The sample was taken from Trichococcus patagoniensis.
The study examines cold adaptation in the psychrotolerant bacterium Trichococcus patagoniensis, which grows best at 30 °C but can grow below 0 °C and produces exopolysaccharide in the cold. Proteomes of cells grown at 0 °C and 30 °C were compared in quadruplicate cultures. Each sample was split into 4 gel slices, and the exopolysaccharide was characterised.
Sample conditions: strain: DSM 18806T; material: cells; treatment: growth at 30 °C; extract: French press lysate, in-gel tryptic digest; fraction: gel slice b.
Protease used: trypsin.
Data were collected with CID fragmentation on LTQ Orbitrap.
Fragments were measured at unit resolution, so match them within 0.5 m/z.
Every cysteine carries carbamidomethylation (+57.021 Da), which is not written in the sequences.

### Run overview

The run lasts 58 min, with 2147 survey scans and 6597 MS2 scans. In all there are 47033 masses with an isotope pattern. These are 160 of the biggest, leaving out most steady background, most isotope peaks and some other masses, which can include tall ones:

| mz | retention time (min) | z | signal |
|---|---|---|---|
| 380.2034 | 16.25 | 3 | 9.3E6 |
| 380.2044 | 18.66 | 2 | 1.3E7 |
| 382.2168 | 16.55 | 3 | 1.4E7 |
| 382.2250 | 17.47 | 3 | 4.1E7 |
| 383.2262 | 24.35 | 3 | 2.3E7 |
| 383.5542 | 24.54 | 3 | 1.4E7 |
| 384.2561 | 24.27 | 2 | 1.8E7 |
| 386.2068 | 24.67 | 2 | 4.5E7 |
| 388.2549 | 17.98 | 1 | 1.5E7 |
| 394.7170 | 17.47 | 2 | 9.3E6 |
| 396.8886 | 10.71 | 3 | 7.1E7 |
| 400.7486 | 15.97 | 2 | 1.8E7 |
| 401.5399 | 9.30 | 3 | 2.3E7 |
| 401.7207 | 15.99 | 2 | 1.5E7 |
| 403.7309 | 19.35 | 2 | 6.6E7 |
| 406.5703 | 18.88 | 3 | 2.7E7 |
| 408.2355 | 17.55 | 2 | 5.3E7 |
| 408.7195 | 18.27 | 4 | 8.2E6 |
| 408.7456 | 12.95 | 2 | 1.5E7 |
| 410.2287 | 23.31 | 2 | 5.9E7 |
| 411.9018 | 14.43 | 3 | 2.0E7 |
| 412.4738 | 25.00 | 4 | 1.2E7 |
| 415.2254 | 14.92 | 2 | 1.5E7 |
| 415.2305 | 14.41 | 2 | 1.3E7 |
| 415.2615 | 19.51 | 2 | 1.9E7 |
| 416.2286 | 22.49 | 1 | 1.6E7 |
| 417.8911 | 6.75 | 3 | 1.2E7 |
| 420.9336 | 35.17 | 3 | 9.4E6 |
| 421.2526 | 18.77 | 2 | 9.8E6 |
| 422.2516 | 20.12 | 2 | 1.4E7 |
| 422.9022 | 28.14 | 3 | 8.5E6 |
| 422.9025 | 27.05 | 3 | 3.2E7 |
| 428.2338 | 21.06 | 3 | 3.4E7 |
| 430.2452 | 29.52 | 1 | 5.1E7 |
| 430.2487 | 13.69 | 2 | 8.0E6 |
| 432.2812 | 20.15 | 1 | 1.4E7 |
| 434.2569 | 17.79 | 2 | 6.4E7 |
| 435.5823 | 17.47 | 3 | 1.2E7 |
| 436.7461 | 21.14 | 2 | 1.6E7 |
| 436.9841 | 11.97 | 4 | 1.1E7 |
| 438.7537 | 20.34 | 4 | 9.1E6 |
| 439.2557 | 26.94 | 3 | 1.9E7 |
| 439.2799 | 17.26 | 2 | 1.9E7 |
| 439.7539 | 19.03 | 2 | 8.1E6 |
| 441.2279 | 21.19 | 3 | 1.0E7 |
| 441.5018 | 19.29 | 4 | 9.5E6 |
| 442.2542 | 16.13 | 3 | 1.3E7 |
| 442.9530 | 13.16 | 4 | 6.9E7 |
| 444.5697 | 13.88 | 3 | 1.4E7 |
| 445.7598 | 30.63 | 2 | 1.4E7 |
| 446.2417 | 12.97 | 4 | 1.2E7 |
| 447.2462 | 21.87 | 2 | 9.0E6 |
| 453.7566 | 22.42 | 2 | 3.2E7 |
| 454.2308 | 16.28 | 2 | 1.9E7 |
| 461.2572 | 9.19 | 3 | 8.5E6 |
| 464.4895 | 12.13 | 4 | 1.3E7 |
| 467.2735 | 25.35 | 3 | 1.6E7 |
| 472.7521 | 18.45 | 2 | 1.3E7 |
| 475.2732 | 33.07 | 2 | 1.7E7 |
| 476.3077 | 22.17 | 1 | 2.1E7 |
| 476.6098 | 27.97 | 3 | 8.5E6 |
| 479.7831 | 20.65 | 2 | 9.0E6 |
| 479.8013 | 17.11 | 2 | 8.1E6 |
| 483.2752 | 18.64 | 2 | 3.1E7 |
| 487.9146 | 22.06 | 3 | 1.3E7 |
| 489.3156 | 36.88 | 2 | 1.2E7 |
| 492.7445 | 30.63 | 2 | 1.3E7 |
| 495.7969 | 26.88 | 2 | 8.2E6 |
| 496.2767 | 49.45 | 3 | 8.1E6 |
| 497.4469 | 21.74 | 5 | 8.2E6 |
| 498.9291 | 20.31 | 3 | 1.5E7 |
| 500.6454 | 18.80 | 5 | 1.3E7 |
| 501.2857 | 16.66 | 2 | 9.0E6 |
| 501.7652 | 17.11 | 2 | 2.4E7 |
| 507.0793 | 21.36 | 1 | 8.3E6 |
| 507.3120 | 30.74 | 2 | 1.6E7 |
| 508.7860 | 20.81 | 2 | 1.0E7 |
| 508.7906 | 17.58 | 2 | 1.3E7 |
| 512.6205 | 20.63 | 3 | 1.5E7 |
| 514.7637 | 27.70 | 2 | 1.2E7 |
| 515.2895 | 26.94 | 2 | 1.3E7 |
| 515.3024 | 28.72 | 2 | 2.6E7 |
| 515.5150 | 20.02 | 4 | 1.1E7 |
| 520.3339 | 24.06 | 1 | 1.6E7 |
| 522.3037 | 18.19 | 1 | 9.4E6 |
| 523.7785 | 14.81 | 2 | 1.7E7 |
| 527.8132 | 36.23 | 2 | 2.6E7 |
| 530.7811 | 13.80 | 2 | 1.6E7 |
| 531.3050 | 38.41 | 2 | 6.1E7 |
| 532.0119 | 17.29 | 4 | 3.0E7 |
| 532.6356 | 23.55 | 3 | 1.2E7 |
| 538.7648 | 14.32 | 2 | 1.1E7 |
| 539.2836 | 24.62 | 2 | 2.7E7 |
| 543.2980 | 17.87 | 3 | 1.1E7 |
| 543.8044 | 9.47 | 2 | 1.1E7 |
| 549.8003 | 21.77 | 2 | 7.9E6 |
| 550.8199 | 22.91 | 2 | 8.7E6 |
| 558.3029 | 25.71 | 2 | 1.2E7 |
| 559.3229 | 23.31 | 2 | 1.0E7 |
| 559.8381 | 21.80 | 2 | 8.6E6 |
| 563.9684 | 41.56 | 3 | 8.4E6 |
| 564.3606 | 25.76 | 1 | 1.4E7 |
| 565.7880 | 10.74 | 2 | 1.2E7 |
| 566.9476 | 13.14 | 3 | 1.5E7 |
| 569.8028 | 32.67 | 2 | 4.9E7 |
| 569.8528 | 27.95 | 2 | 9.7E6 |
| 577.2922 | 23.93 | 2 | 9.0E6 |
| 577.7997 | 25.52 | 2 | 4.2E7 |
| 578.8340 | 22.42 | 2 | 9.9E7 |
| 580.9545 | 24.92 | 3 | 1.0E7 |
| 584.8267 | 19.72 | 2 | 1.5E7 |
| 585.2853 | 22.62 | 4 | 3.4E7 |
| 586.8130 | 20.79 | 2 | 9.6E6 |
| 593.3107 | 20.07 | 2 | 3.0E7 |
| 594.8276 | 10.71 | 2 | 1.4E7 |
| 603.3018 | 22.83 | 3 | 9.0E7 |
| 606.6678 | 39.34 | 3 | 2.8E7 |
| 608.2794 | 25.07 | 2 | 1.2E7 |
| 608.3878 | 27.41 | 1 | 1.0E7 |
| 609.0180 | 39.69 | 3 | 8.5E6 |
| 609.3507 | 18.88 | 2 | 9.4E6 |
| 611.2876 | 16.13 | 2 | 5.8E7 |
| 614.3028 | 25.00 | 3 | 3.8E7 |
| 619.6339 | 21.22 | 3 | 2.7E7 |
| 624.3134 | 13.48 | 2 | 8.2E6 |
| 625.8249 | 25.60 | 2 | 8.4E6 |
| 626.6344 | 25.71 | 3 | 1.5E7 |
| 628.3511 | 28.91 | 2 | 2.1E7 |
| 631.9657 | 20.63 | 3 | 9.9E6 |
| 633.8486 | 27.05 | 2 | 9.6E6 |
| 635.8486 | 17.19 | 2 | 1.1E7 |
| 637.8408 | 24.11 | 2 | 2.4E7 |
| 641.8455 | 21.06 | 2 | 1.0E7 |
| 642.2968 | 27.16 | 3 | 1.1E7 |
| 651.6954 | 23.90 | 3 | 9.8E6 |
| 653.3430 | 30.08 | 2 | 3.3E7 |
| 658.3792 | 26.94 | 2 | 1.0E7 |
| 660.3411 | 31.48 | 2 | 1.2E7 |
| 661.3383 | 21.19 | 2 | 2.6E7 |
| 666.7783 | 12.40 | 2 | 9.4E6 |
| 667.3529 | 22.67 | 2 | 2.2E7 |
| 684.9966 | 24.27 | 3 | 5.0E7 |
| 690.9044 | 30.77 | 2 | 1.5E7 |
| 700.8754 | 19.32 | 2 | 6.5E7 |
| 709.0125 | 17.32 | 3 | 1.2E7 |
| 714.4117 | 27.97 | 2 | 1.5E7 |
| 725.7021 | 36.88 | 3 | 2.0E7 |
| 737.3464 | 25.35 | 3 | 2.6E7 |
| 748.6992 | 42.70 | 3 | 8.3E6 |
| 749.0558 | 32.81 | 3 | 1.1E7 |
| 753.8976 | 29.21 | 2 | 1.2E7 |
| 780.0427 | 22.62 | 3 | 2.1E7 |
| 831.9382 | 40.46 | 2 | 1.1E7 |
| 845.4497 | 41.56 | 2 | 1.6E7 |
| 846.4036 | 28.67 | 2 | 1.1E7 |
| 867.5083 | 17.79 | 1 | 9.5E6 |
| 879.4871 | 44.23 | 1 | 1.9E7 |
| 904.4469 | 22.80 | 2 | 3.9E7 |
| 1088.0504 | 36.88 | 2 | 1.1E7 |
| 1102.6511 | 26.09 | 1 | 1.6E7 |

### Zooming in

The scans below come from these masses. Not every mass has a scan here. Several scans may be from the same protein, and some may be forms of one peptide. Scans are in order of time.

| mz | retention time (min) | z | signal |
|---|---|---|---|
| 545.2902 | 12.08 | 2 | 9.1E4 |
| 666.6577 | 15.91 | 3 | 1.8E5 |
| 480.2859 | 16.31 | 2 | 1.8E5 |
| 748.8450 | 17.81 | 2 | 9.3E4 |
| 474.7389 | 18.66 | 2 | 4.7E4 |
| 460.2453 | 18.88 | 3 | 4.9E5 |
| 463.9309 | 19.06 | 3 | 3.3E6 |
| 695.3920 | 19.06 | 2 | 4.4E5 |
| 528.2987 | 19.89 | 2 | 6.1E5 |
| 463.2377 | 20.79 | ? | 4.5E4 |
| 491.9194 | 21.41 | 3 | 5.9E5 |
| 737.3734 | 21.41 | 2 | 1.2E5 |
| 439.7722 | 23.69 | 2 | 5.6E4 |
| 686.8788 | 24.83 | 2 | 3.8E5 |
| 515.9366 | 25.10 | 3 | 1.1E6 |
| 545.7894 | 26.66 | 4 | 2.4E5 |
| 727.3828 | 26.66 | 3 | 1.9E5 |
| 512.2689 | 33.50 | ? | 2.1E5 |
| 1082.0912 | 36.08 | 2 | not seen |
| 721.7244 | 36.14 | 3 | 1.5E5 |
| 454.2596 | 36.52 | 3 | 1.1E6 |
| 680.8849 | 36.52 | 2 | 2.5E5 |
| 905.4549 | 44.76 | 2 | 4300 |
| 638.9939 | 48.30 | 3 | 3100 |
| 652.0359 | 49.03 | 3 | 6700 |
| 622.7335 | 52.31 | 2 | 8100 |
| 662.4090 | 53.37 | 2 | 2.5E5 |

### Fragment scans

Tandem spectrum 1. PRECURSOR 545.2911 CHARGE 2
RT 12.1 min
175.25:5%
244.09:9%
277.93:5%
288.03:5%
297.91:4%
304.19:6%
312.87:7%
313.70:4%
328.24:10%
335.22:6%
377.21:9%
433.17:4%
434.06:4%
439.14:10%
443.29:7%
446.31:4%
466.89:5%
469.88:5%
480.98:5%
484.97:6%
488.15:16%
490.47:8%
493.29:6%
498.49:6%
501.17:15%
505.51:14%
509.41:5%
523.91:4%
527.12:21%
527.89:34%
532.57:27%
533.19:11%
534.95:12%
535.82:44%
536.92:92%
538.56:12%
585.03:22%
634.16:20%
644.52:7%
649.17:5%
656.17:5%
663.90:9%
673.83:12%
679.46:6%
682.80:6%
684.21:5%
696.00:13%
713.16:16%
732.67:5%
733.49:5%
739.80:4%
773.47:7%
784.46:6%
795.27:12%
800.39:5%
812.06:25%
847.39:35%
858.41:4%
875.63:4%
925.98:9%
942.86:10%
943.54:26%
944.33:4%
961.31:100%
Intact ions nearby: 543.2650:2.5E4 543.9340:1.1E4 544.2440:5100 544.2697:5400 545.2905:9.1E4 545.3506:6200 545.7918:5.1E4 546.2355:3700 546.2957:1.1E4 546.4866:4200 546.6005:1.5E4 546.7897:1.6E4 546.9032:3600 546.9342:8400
Proposed peptide: KNNVEQVMK
Posterior probability: 99%
Protein: 23S rRNA m(5)U-1939 methyltransferase (C8U37_10689, A0A2T5IMB5)
Identified fragments:
277.93 → y2
377.21 → y3
439.14 → b4-17
488.15 → y4-17
535.82 → parent-18^2
585.03 → b5
634.16 → y5
713.16 → b6
795.27 → b7-17
812.06 → b7
847.39 → y7
961.31 → y8

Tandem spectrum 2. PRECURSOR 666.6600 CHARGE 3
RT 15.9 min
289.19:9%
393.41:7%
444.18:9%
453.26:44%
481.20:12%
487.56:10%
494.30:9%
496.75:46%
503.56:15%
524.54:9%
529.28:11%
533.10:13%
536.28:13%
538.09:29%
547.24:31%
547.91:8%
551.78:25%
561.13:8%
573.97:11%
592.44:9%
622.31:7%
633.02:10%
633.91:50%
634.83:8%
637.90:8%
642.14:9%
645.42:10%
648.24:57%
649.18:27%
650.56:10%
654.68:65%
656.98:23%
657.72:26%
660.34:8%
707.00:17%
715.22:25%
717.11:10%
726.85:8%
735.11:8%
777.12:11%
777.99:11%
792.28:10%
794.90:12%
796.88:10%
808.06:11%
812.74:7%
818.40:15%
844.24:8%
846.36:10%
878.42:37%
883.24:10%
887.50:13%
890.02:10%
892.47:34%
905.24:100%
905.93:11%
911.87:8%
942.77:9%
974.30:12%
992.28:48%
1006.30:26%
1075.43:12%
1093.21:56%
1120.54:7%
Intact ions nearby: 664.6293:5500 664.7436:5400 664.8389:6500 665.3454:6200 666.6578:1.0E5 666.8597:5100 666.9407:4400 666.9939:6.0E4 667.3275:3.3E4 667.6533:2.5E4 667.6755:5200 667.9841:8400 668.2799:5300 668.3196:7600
Proposed peptide: ITGKESVYQSPTDM[+15.9949]GVNR
Posterior probability: 99%
Protein: Uncharacterized protein (UPF0371 family) (C8U37_1271, A0A2T5I9Z1)
Identified fragments:
289.19 → y2
453.26 → y8^2
496.75 → y9^2
503.56 → b9^2
529.28 → b5
547.24 → b10^2
561.13 → y10^2
642.14 → y11^2
707.00 → y6
715.22 → b7
735.11 → y13^2
777.12 → b14^2
796.88 → b15-18^2
808.06 → y7
846.36 → b16-18^2
878.42 → b8
892.47 → y16^2
905.24 → y8
942.77 → y17^2
992.28 → y9
1006.30 → b9
1075.43 → b10-18
1093.21 → b10
1120.54 → y10

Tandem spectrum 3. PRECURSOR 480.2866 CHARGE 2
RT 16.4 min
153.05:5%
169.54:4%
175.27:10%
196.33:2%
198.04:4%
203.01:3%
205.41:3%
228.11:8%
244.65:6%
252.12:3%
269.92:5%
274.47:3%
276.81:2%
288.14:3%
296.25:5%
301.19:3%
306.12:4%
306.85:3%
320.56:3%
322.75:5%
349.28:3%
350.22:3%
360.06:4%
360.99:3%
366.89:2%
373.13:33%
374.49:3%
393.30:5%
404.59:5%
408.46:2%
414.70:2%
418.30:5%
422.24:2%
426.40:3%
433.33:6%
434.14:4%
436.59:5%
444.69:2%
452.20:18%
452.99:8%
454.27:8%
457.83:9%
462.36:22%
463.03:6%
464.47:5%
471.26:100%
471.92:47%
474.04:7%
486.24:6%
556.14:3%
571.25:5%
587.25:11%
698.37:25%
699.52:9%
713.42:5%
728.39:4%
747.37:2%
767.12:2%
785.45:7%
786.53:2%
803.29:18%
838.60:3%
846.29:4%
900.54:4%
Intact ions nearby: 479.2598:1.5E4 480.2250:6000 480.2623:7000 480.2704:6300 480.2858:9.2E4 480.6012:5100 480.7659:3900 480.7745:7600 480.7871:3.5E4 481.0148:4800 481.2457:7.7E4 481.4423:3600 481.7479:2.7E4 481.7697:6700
Proposed peptide: RTDLIVSR
Posterior probability: 98%
Protein: UDP-N-acetylglucosamine--N-acetylmuramyl-(pentapeptide) pyrophosphoryl-undecaprenol N-acetylglucosamine transferase (murG, A0A2T5IR28)
Identified fragments:
175.27 → y1
373.13 → b3
471.26 → parent-18^2
486.24 → b4
587.25 → y5
698.37 → b6
699.52 → b6 13C
803.29 → y7

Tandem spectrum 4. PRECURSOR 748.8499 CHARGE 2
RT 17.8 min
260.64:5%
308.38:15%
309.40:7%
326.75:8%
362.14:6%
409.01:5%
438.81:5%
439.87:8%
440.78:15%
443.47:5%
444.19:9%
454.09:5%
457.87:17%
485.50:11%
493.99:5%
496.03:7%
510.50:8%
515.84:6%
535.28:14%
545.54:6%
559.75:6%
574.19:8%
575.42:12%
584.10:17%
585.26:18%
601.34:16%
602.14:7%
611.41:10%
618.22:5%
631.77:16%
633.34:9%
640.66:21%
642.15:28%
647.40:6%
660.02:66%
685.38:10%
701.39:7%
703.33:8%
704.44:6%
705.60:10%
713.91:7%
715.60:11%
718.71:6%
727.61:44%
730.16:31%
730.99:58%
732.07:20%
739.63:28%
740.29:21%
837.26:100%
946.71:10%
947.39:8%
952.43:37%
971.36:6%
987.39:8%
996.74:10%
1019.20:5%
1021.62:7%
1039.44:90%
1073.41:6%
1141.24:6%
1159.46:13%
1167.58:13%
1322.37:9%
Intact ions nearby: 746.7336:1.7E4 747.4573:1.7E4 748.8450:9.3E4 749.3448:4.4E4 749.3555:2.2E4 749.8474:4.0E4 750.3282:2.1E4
Proposed peptide: TDLQSDPETTAYR
Posterior probability: 99%
Protein: 23S rRNA (Cytosine1962-C5)-methyltransferase (C8U37_106115, A0A2T5IMC5)
Identified fragments:
409.01 → y3
575.42 → y10-18^2
584.10 → y10^2
611.41 → y5
631.77 → y11-18^2
640.66 → y11^2
642.15 → b6-18
660.02 → b6
739.63 → parent-18^2
837.26 → y7
952.43 → y8
987.39 → b9
1039.44 → y9
1159.46 → b11
1167.58 → y10
1322.37 → b12

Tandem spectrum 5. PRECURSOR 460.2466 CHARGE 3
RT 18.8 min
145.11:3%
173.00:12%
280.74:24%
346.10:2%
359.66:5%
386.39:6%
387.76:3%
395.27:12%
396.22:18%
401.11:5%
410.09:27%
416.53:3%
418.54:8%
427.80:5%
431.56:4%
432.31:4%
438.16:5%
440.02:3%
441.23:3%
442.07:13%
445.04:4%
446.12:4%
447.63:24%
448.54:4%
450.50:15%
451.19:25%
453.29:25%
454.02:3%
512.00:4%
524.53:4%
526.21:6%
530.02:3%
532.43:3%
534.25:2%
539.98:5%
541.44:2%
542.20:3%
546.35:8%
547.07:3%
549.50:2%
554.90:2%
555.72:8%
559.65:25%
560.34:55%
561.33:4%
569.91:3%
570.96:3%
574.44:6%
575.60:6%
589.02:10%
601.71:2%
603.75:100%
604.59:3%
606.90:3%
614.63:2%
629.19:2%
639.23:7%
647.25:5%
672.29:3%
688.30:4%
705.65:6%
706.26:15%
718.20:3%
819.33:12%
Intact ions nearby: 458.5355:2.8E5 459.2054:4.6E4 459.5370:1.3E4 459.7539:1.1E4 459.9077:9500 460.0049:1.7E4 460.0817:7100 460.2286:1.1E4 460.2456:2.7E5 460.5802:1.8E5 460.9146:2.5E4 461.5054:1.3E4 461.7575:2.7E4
Proposed peptide: TAFKEEIPNTTK
Posterior probability: 99%
Protein: ATP-binding cassette subfamily B protein (C8U37_103189, A0A2T5IPT7)
Identified fragments:
145.11 → a2
173.00 → b2
280.74 → y5^2
410.09 → b7^2
542.20 → y5-18
560.34 → y5
561.33 → y5 13C
603.75 → y10^2
706.26 → b6
819.33 → b7

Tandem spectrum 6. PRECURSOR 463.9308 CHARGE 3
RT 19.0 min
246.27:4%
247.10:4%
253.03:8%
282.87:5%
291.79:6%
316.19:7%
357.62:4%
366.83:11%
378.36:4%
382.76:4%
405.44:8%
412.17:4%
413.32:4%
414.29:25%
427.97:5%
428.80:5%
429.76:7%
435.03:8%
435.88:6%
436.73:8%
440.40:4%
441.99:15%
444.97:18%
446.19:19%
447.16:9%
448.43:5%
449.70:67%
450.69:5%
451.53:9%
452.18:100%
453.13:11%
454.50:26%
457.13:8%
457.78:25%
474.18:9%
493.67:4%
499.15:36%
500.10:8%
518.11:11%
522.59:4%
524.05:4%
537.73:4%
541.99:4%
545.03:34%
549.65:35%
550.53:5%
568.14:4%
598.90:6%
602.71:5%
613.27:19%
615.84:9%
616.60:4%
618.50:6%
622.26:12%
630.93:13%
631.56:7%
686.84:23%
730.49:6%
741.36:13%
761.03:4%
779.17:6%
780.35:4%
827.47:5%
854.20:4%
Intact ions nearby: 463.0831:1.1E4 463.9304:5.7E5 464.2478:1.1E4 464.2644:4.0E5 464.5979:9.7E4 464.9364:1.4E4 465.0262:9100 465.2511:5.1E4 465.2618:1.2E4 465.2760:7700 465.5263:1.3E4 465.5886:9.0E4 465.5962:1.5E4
Proposed peptide: QYTVAPVIKNEK
Posterior probability: 99%
Protein: 23S rRNA m(5)U-1939 methyltransferase (C8U37_10689, A0A2T5IMB5)
Identified fragments:
414.29 → y7^2
436.73 → b8^2
449.70 → y8^2
474.18 → b4-18
499.15 → y9^2
518.11 → y4
549.65 → y10^2
613.27 → y5-18 or b11-18^2
622.26 → b11^2 or y11-18^2
730.49 → y6
741.36 → b7-18
827.47 → y7

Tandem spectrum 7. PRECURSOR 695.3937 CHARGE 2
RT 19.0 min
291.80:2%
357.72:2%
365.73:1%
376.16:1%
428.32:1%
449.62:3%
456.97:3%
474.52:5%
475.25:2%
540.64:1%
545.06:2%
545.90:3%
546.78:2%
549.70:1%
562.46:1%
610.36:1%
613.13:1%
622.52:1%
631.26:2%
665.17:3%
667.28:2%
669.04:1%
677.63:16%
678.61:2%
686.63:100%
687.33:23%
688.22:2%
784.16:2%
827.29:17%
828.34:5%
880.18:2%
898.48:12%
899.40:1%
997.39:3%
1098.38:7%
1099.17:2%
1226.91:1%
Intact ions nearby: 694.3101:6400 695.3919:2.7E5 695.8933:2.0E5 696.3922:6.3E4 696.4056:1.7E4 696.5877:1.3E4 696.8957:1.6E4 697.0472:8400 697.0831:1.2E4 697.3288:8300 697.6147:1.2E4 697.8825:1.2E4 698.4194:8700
Proposed peptide: QYTVAPVIKNEK
Posterior probability: 99%
Protein: 23S rRNA m(5)U-1939 methyltransferase (C8U37_10689, A0A2T5IMB5)
Identified fragments:
291.80 → b2
449.62 → y8^2
475.25 → b4-17
545.90 → b5-17
631.26 → y5
686.63 → parent-18^2
687.33 → parent-17^2
827.29 → y7
828.34 → y7 13C
898.48 → y8
899.40 → y8 13C
997.39 → y9
1098.38 → y10

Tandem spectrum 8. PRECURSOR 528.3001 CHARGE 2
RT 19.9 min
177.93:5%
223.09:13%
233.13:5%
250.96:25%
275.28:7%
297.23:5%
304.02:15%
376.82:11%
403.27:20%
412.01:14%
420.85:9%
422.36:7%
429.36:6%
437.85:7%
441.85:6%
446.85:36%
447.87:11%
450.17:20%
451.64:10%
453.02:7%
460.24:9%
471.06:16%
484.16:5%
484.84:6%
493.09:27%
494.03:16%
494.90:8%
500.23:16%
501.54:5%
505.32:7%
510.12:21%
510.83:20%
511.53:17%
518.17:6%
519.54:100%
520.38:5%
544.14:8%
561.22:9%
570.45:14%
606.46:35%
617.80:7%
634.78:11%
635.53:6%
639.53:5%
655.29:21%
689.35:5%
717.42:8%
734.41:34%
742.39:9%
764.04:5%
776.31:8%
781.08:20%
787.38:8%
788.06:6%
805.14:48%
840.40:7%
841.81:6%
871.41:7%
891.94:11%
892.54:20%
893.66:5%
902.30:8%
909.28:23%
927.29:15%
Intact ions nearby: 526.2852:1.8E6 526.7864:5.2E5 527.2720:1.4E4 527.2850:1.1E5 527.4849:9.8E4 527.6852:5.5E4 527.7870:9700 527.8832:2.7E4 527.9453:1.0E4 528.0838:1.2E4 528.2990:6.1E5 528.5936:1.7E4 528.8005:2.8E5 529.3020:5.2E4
Proposed peptide: YSAQLAFKK
Posterior probability: 99%
Protein: 23S rRNA m(5)U-1939 methyltransferase (C8U37_10689, A0A2T5IMB5)
Identified fragments:
223.09 → a2
233.13 → b2-18
250.96 → b2
275.28 → y2
304.02 → b3-18
403.27 → y7^2
422.36 → y3
446.85 → y8^2
450.17 → b4
493.09 → y4
519.54 → parent-18^2
606.46 → y5
717.42 → y6-17
734.41 → y6
805.14 → y7
892.54 → y8
893.66 → y8 13C
909.28 → b8

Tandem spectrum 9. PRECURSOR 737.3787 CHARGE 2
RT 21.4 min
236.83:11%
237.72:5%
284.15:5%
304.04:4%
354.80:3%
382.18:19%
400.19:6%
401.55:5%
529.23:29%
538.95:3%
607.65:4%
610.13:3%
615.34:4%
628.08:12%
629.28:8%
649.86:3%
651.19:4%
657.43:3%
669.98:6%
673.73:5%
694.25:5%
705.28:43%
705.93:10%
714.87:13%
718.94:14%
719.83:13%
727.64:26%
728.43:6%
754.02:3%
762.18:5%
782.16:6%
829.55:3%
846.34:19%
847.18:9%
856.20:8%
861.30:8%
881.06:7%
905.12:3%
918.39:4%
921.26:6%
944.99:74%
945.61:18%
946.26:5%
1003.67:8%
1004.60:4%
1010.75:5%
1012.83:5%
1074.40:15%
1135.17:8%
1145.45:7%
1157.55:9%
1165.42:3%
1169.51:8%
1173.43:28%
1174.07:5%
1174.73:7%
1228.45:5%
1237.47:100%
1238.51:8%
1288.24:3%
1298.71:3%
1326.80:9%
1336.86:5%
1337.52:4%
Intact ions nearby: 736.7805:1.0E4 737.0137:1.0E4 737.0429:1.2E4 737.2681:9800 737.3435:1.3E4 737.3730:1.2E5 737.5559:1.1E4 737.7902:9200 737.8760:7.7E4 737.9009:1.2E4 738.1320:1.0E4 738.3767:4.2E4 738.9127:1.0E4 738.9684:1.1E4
Proposed peptide: HVYAM[+15.9949]EVVPDAVK
Posterior probability: 99%
Protein: 23S rRNA m(5)U-1939 methyltransferase (C8U37_10689, A0A2T5IMB5)
Identified fragments:
236.83 → b2
382.18 → b3-18
400.19 → b3
529.23 → y5
628.08 → y6
846.34 → b7
847.18 → b7 13C
945.61 → b8
1003.67 → y9
1004.60 → y9 13C
1074.40 → y10
1157.55 → b10
1228.45 → b11
1237.47 → y11
1238.51 → y11 13C

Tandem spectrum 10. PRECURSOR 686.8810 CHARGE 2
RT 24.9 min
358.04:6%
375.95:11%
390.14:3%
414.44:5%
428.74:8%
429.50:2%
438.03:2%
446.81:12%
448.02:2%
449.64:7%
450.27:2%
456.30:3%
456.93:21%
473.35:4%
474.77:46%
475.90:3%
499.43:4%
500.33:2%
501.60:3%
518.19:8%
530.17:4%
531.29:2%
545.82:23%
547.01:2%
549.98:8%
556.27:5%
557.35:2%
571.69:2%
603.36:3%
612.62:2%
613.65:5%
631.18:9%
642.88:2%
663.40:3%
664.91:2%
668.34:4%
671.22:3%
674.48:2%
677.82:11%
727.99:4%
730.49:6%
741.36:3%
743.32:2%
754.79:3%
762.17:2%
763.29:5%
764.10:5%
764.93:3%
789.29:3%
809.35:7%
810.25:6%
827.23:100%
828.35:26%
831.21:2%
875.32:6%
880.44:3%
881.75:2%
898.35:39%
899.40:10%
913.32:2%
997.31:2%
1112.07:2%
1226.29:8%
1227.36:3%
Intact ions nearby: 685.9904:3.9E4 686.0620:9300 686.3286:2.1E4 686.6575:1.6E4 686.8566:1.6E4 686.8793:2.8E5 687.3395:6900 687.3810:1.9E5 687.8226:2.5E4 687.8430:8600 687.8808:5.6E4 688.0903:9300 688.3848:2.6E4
Against scan 6, this peptide measures about 17.02 Da lighter. The peaks in common include that scan's y7, y8^2 and y10^2.
Proposed peptide: [-17.0265]-QYTVAPVIKNEK
Posterior probability: 99%
Protein: 23S rRNA m(5)U-1939 methyltransferase (C8U37_10689, A0A2T5IMB5)
Identified fragments:
358.04 → b3-18
375.95 → b3
390.14 → y3
446.81 → a4
449.64 → y8^2
456.93 → b4-18
474.77 → b4
475.90 → b4 13C
545.82 → b5
547.01 → b5 13C
549.98 → y10^2
631.18 → y5
677.82 → parent-18^2
809.35 → y7-18
827.23 → y7
828.35 → y7 13C
880.44 → y8-18
898.35 → y8
899.40 → y8 13C

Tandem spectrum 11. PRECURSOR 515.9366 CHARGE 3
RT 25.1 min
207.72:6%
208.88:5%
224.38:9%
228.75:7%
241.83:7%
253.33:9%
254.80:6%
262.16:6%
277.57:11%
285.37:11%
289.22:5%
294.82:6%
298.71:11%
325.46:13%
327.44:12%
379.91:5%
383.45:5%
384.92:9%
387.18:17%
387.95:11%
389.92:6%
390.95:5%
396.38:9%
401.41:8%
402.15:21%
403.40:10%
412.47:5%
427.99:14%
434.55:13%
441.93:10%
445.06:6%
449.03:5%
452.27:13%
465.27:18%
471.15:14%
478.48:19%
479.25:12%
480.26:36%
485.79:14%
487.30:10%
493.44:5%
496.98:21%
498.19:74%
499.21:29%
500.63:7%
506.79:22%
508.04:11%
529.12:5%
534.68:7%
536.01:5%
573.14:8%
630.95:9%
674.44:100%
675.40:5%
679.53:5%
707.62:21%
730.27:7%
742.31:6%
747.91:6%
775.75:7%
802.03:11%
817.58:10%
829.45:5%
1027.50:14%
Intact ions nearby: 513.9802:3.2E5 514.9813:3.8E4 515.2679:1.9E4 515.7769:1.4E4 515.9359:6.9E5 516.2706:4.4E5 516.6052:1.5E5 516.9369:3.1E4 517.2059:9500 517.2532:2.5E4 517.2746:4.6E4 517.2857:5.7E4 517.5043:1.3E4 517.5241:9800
Proposed peptide: no confident match

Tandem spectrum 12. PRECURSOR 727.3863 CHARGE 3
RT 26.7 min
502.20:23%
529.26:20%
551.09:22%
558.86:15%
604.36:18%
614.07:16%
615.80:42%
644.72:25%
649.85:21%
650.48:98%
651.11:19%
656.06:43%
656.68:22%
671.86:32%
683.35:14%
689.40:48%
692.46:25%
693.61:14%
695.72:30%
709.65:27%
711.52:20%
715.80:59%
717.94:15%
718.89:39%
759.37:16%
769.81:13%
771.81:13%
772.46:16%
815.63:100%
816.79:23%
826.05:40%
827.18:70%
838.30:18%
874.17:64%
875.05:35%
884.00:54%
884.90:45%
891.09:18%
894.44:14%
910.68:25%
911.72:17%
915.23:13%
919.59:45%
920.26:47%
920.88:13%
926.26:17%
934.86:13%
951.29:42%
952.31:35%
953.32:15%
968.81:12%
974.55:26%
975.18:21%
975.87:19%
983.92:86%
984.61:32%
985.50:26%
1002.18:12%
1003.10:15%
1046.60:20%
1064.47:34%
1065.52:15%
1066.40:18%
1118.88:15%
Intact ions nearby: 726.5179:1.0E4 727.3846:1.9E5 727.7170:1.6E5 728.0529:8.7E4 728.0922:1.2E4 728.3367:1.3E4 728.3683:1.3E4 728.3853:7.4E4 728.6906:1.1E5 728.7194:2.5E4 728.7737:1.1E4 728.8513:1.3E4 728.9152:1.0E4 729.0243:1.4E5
Proposed peptide: DVQAHSTVILNKDDDQILR
Posterior probability: 99%
Protein: Uncharacterized protein (UPF0371 family) (C8U37_1271, A0A2T5I9Z1)
Identified fragments:
529.26 → y4
551.09 → b5
558.86 → y9^2
615.80 → y10^2
656.06 → y17^3
671.86 → y11^2
711.52 → b13^2
759.37 → y6
771.81 → y13^2
815.63 → y14^2
826.05 → b15^2
838.30 → b8
874.17 → y7
875.05 → y7 13C
884.00 → y15^2
919.59 → y16^2
951.29 → b9
983.92 → y17^2
1002.18 → y8
1064.47 → b10
1065.52 → b10 13C

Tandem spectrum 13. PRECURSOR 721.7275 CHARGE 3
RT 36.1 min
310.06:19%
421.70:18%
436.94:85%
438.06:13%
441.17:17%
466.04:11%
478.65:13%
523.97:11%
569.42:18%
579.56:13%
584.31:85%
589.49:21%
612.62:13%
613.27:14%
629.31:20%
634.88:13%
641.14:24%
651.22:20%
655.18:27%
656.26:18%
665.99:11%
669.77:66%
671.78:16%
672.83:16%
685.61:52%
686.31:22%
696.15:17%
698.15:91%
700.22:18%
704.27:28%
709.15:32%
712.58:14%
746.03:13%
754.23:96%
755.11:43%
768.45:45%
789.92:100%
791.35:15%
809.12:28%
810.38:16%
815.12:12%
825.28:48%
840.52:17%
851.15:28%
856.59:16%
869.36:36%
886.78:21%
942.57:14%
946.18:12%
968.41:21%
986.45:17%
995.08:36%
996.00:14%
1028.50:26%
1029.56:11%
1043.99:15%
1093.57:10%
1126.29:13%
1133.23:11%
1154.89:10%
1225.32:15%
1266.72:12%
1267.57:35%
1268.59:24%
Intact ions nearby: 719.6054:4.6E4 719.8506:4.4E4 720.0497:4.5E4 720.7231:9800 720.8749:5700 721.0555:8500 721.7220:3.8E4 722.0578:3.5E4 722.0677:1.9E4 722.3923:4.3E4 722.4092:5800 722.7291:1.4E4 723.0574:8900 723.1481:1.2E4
Proposed peptide: GAINDVNANDAAVIGIAPNVVR
Posterior probability: 90%
Protein: Putative hemin transport system permease protein HrtB (C8U37_1076, A0A2T5ILE9)
Identified fragments:
584.31 → y5
613.27 → b13^2
655.18 → y6
669.77 → b14^2
698.15 → b15^2
768.45 → y7
825.28 → y8
869.36 → b9
995.08 → b21^2
1126.29 → b12
1225.32 → b13

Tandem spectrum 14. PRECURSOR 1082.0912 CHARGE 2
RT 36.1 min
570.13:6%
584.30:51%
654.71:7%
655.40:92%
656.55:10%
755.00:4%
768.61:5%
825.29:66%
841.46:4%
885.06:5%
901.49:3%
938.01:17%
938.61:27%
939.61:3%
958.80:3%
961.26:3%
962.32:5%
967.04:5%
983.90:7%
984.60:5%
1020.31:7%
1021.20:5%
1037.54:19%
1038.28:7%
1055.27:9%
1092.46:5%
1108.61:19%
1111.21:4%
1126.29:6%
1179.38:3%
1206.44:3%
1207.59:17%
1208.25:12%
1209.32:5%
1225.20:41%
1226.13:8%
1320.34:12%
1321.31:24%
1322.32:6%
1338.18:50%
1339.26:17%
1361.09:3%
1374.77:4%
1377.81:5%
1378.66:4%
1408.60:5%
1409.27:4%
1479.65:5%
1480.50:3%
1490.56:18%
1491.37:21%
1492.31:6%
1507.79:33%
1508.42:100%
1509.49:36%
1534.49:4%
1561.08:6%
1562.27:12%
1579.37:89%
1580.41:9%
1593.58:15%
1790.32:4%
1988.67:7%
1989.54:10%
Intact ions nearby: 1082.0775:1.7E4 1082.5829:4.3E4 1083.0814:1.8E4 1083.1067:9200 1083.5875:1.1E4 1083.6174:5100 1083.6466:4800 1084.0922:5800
Same neutral mass as scan 13, at another charge and at about the same time. Recurring here: that scan's b12, b13, y5, y6 and y8.
Proposed peptide: GAINDVNANDAAVIGIAPNVVR
Posterior probability: 99%
Protein: Putative hemin transport system permease protein HrtB (C8U37_1076, A0A2T5ILE9)
Identified fragments:
570.13 → b6
584.30 → y5
655.40 → y6
656.55 → y6 13C
825.29 → y8
841.46 → a9
938.61 → y9
939.61 → y9 13C
1037.54 → y10
1038.28 → b11-17
1055.27 → b11
1108.61 → y11
1126.29 → b12
1179.38 → y12
1207.59 → b13-18
1208.25 → b13-17
1209.32 → b13-17 13C
1225.20 → b13
1226.13 → b13 13C
1320.34 → b14-18
1321.31 → b14-17
1322.32 → b14-17 13C
1408.60 → y14
1479.65 → y15
1480.50 → y15 13C
1490.56 → b16-18
1508.42 → b16
1509.49 → b16 13C
1579.37 → b17
1580.41 → b17 13C
1593.58 → y16

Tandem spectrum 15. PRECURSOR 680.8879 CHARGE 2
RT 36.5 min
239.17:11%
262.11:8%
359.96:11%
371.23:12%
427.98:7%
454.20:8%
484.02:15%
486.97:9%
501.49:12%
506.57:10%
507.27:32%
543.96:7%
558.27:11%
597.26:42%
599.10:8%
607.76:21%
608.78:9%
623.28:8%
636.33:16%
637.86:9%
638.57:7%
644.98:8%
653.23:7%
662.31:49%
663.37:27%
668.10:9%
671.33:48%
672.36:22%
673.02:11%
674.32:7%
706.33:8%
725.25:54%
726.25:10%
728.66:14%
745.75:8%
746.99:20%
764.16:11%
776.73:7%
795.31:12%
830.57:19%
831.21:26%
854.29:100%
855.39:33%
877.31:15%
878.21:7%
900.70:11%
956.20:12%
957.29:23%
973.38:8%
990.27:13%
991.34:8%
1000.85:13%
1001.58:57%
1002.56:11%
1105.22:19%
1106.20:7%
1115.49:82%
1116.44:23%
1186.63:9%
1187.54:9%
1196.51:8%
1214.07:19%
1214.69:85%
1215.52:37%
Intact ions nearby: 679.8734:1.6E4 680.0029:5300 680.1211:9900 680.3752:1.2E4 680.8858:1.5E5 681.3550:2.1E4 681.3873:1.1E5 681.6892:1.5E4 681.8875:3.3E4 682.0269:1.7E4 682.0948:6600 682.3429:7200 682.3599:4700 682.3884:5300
Proposed peptide: VRDILQEFNVK
Posterior probability: 99%
Protein: 23S rRNA m(5)U-1939 methyltransferase (C8U37_10689, A0A2T5IMB5)
Identified fragments:
239.17 → b2-17
359.96 → y3
371.23 → b3
427.98 → b7^2
484.02 → b4
507.27 → y4
597.26 → b5
636.33 → y5
725.25 → b6
726.25 → b6 13C
764.16 → y6
854.29 → b7
855.39 → b7 13C
877.31 → y7
878.21 → y7 13C
973.38 → y8-17 or a8
990.27 → y8
991.34 → y8 13C
1001.58 → b8
1002.56 → b8 13C
1115.49 → b9
1116.44 → b9 13C
1196.51 → b10-18
1214.69 → b10
1215.52 → b10 13C

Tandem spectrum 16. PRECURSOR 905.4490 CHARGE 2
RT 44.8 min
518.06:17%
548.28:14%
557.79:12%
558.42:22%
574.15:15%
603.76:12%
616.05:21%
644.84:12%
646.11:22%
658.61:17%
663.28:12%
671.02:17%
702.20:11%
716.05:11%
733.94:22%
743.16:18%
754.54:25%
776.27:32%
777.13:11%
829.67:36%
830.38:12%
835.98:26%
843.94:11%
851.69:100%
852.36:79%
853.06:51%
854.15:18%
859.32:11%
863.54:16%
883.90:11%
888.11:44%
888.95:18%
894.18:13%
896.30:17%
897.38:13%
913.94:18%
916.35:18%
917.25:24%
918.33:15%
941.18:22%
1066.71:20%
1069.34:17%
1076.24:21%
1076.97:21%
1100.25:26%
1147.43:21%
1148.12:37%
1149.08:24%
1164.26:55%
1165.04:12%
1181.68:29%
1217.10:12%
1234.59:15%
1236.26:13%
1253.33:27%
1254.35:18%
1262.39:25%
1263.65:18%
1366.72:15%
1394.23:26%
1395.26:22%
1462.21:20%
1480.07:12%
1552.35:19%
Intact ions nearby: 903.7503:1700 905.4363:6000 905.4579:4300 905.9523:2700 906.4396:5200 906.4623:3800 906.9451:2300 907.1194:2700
Proposed peptide: TSDLMDACSSAILNAIK
Posterior probability: 99%
Protein: Uncharacterized protein (UPF0371 family) (C8U37_1271, A0A2T5I9Z1)
Identified fragments:
548.28 → b5
558.42 → y5
663.28 → b6
829.67 → y8
894.18 → b8
896.30 → parent-18^2
916.35 → y9
1147.43 → y11
1234.59 → b12-18
1262.39 → y12

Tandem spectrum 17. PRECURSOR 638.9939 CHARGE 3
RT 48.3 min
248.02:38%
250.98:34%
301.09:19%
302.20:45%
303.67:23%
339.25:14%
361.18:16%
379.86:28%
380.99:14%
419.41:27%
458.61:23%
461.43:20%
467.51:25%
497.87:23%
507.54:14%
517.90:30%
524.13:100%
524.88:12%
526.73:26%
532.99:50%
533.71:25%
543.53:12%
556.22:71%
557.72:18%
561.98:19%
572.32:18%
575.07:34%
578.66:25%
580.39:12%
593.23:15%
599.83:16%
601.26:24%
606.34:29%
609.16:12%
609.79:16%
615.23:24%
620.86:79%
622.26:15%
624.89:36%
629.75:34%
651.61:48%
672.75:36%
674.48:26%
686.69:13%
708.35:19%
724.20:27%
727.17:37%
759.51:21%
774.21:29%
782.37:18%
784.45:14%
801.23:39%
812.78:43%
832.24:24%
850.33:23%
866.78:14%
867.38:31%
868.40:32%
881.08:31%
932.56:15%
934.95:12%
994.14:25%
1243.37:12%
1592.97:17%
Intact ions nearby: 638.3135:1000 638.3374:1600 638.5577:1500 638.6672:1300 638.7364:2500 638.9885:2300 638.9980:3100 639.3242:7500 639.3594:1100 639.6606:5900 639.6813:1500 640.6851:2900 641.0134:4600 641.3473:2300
Proposed peptide: AADNEIPAVIAFELNDGR
Posterior probability: 90%
Protein: Uncharacterized protein (UPF0371 family) (C8U37_1271, A0A2T5I9Z1)
Identified fragments:
461.43 → y8^2 or y4
497.87 → b10^2
517.90 → y9^2
532.99 → b11^2
651.61 → y12^2
708.35 → y13^2
782.37 → b8
850.33 → y7

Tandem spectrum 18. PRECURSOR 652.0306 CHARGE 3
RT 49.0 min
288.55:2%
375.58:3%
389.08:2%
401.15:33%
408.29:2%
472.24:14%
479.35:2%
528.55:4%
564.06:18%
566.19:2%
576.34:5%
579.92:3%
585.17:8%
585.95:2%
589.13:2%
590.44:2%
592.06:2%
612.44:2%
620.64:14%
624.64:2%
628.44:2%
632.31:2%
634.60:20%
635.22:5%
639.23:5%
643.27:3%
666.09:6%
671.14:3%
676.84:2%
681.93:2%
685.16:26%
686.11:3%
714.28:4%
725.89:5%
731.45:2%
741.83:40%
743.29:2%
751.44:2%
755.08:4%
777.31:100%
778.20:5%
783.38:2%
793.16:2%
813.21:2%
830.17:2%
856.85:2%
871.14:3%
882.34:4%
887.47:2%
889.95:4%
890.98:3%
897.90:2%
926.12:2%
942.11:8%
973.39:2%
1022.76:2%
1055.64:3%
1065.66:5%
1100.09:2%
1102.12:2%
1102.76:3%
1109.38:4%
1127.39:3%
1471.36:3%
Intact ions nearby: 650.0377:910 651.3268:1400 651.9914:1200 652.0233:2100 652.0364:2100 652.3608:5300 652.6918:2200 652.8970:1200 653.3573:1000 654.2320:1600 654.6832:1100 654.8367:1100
Proposed peptide: KGLEPAFIEAALEIAPER
Posterior probability: 90%
Protein: 23S rRNA m(5)U-1939 methyltransferase (C8U37_10689, A0A2T5IMB5)
Identified fragments:
401.15 → y3
472.24 → y4
564.06 → b11^2
585.17 → y5
620.64 → b12^2
685.16 → b13^2
714.28 → y6
741.83 → b14^2
743.29 → b7
777.31 → b15^2
1127.39 → b11

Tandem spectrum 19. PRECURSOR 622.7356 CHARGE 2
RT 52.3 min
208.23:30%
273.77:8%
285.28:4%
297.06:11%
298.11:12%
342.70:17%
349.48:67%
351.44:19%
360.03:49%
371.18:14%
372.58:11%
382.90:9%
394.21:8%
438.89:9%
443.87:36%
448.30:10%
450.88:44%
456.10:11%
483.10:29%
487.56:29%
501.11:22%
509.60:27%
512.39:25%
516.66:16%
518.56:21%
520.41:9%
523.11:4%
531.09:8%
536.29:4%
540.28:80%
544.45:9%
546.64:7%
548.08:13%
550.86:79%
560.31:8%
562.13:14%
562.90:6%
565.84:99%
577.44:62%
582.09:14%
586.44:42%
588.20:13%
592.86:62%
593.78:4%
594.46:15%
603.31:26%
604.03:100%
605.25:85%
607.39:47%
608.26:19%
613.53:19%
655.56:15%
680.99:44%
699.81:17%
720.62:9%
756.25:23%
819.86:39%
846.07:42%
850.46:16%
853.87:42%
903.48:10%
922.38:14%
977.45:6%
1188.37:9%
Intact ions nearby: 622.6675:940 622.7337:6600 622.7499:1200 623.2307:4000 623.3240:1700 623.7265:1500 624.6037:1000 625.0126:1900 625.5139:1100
Proposed peptide: none found

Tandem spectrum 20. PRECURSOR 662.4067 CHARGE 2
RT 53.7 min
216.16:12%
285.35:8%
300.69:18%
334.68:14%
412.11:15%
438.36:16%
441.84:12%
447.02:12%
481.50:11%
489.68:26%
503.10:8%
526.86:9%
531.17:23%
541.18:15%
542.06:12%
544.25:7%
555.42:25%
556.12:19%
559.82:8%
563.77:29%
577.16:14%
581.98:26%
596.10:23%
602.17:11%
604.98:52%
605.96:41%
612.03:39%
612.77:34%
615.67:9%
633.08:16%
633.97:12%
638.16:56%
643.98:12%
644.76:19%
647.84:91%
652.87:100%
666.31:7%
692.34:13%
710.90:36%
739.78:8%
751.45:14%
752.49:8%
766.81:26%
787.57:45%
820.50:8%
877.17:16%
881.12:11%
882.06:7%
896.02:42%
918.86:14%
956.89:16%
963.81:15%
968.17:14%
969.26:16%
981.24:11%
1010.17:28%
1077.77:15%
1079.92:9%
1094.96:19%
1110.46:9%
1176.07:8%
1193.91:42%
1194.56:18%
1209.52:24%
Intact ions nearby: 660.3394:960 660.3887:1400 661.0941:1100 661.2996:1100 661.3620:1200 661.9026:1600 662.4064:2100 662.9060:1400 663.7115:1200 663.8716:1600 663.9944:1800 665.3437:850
Proposed peptide: unassigned

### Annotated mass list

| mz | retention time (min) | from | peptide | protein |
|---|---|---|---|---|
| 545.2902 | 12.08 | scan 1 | KNNVEQVMK | 23S rRNA m(5)U-1939 methyltransferase (A0A2T5IMB5) |
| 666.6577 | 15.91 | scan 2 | ITGKESVYQSPTDM[+15.9949]GVNR | Uncharacterized protein (UPF0371 family) (A0A2T5I9Z1) |
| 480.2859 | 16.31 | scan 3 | RTDLIVSR | murG |
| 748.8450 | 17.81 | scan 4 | TDLQSDPETTAYR | 23S rRNA (Cytosine1962-C5)-methyltransferase (A0A2T5IMC5) |
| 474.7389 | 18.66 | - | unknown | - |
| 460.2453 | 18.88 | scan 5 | TAFKEEIPNTTK | ATP-binding cassette subfamily B protein (A0A2T5IPT7) |
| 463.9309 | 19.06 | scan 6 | QYTVAPVIKNEK | 23S rRNA m(5)U-1939 methyltransferase (A0A2T5IMB5) |
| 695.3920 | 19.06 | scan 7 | QYTVAPVIKNEK | 23S rRNA m(5)U-1939 methyltransferase (A0A2T5IMB5) |
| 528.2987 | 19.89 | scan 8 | YSAQLAFKK | 23S rRNA m(5)U-1939 methyltransferase (A0A2T5IMB5) |
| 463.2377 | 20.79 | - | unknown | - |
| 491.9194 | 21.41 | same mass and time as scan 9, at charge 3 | HVYAM[+15.9949]EVVPDAVK | 23S rRNA m(5)U-1939 methyltransferase (A0A2T5IMB5) |
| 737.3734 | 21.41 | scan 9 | HVYAM[+15.9949]EVVPDAVK | 23S rRNA m(5)U-1939 methyltransferase (A0A2T5IMB5) |
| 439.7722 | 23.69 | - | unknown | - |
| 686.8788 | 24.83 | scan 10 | [-17.0265]-QYTVAPVIKNEK | 23S rRNA m(5)U-1939 methyltransferase (A0A2T5IMB5) |
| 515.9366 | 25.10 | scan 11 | unknown | - |
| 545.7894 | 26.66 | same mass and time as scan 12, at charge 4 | DVQAHSTVILNKDDDQILR | Uncharacterized protein (UPF0371 family) (A0A2T5I9Z1) |
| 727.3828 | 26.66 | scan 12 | DVQAHSTVILNKDDDQILR | Uncharacterized protein (UPF0371 family) (A0A2T5I9Z1) |
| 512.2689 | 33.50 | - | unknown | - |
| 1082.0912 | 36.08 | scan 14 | GAINDVNANDAAVIGIAPNVVR | Putative hemin transport system permease protein HrtB (A0A2T5ILE9) |
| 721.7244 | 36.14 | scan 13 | GAINDVNANDAAVIGIAPNVVR | Putative hemin transport system permease protein HrtB (A0A2T5ILE9) |
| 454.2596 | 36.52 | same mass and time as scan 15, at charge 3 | VRDILQEFNVK | 23S rRNA m(5)U-1939 methyltransferase (A0A2T5IMB5) |
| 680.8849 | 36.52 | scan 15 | VRDILQEFNVK | 23S rRNA m(5)U-1939 methyltransferase (A0A2T5IMB5) |
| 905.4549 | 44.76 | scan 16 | TSDLMDACSSAILNAIK | Uncharacterized protein (UPF0371 family) (A0A2T5I9Z1) |
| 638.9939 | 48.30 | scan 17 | AADNEIPAVIAFELNDGR | Uncharacterized protein (UPF0371 family) (A0A2T5I9Z1) |
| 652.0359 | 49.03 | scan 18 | KGLEPAFIEAALEIAPER | 23S rRNA m(5)U-1939 methyltransferase (A0A2T5IMB5) |
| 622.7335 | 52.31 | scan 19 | unknown | - |
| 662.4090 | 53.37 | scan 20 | unknown | - |

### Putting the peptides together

- Scans 1, 6, 7, 8, 9, 10, 15 and 18: 6 peptides of 23S rRNA m(5)U-1939 methyltransferase (C8U37_10689, A0A2T5IMB5). These scans cover residues 4-15, 96-112, 181-191, 336-348 and 393-410 of its 460 residues.
- Scans 2, 12, 16 and 17: 4 peptides of Uncharacterized protein (UPF0371 family) (C8U37_1271, A0A2T5I9Z1). These scans cover residues 268-285, 359-376, 382-398 and 464-482 of its 502 residues.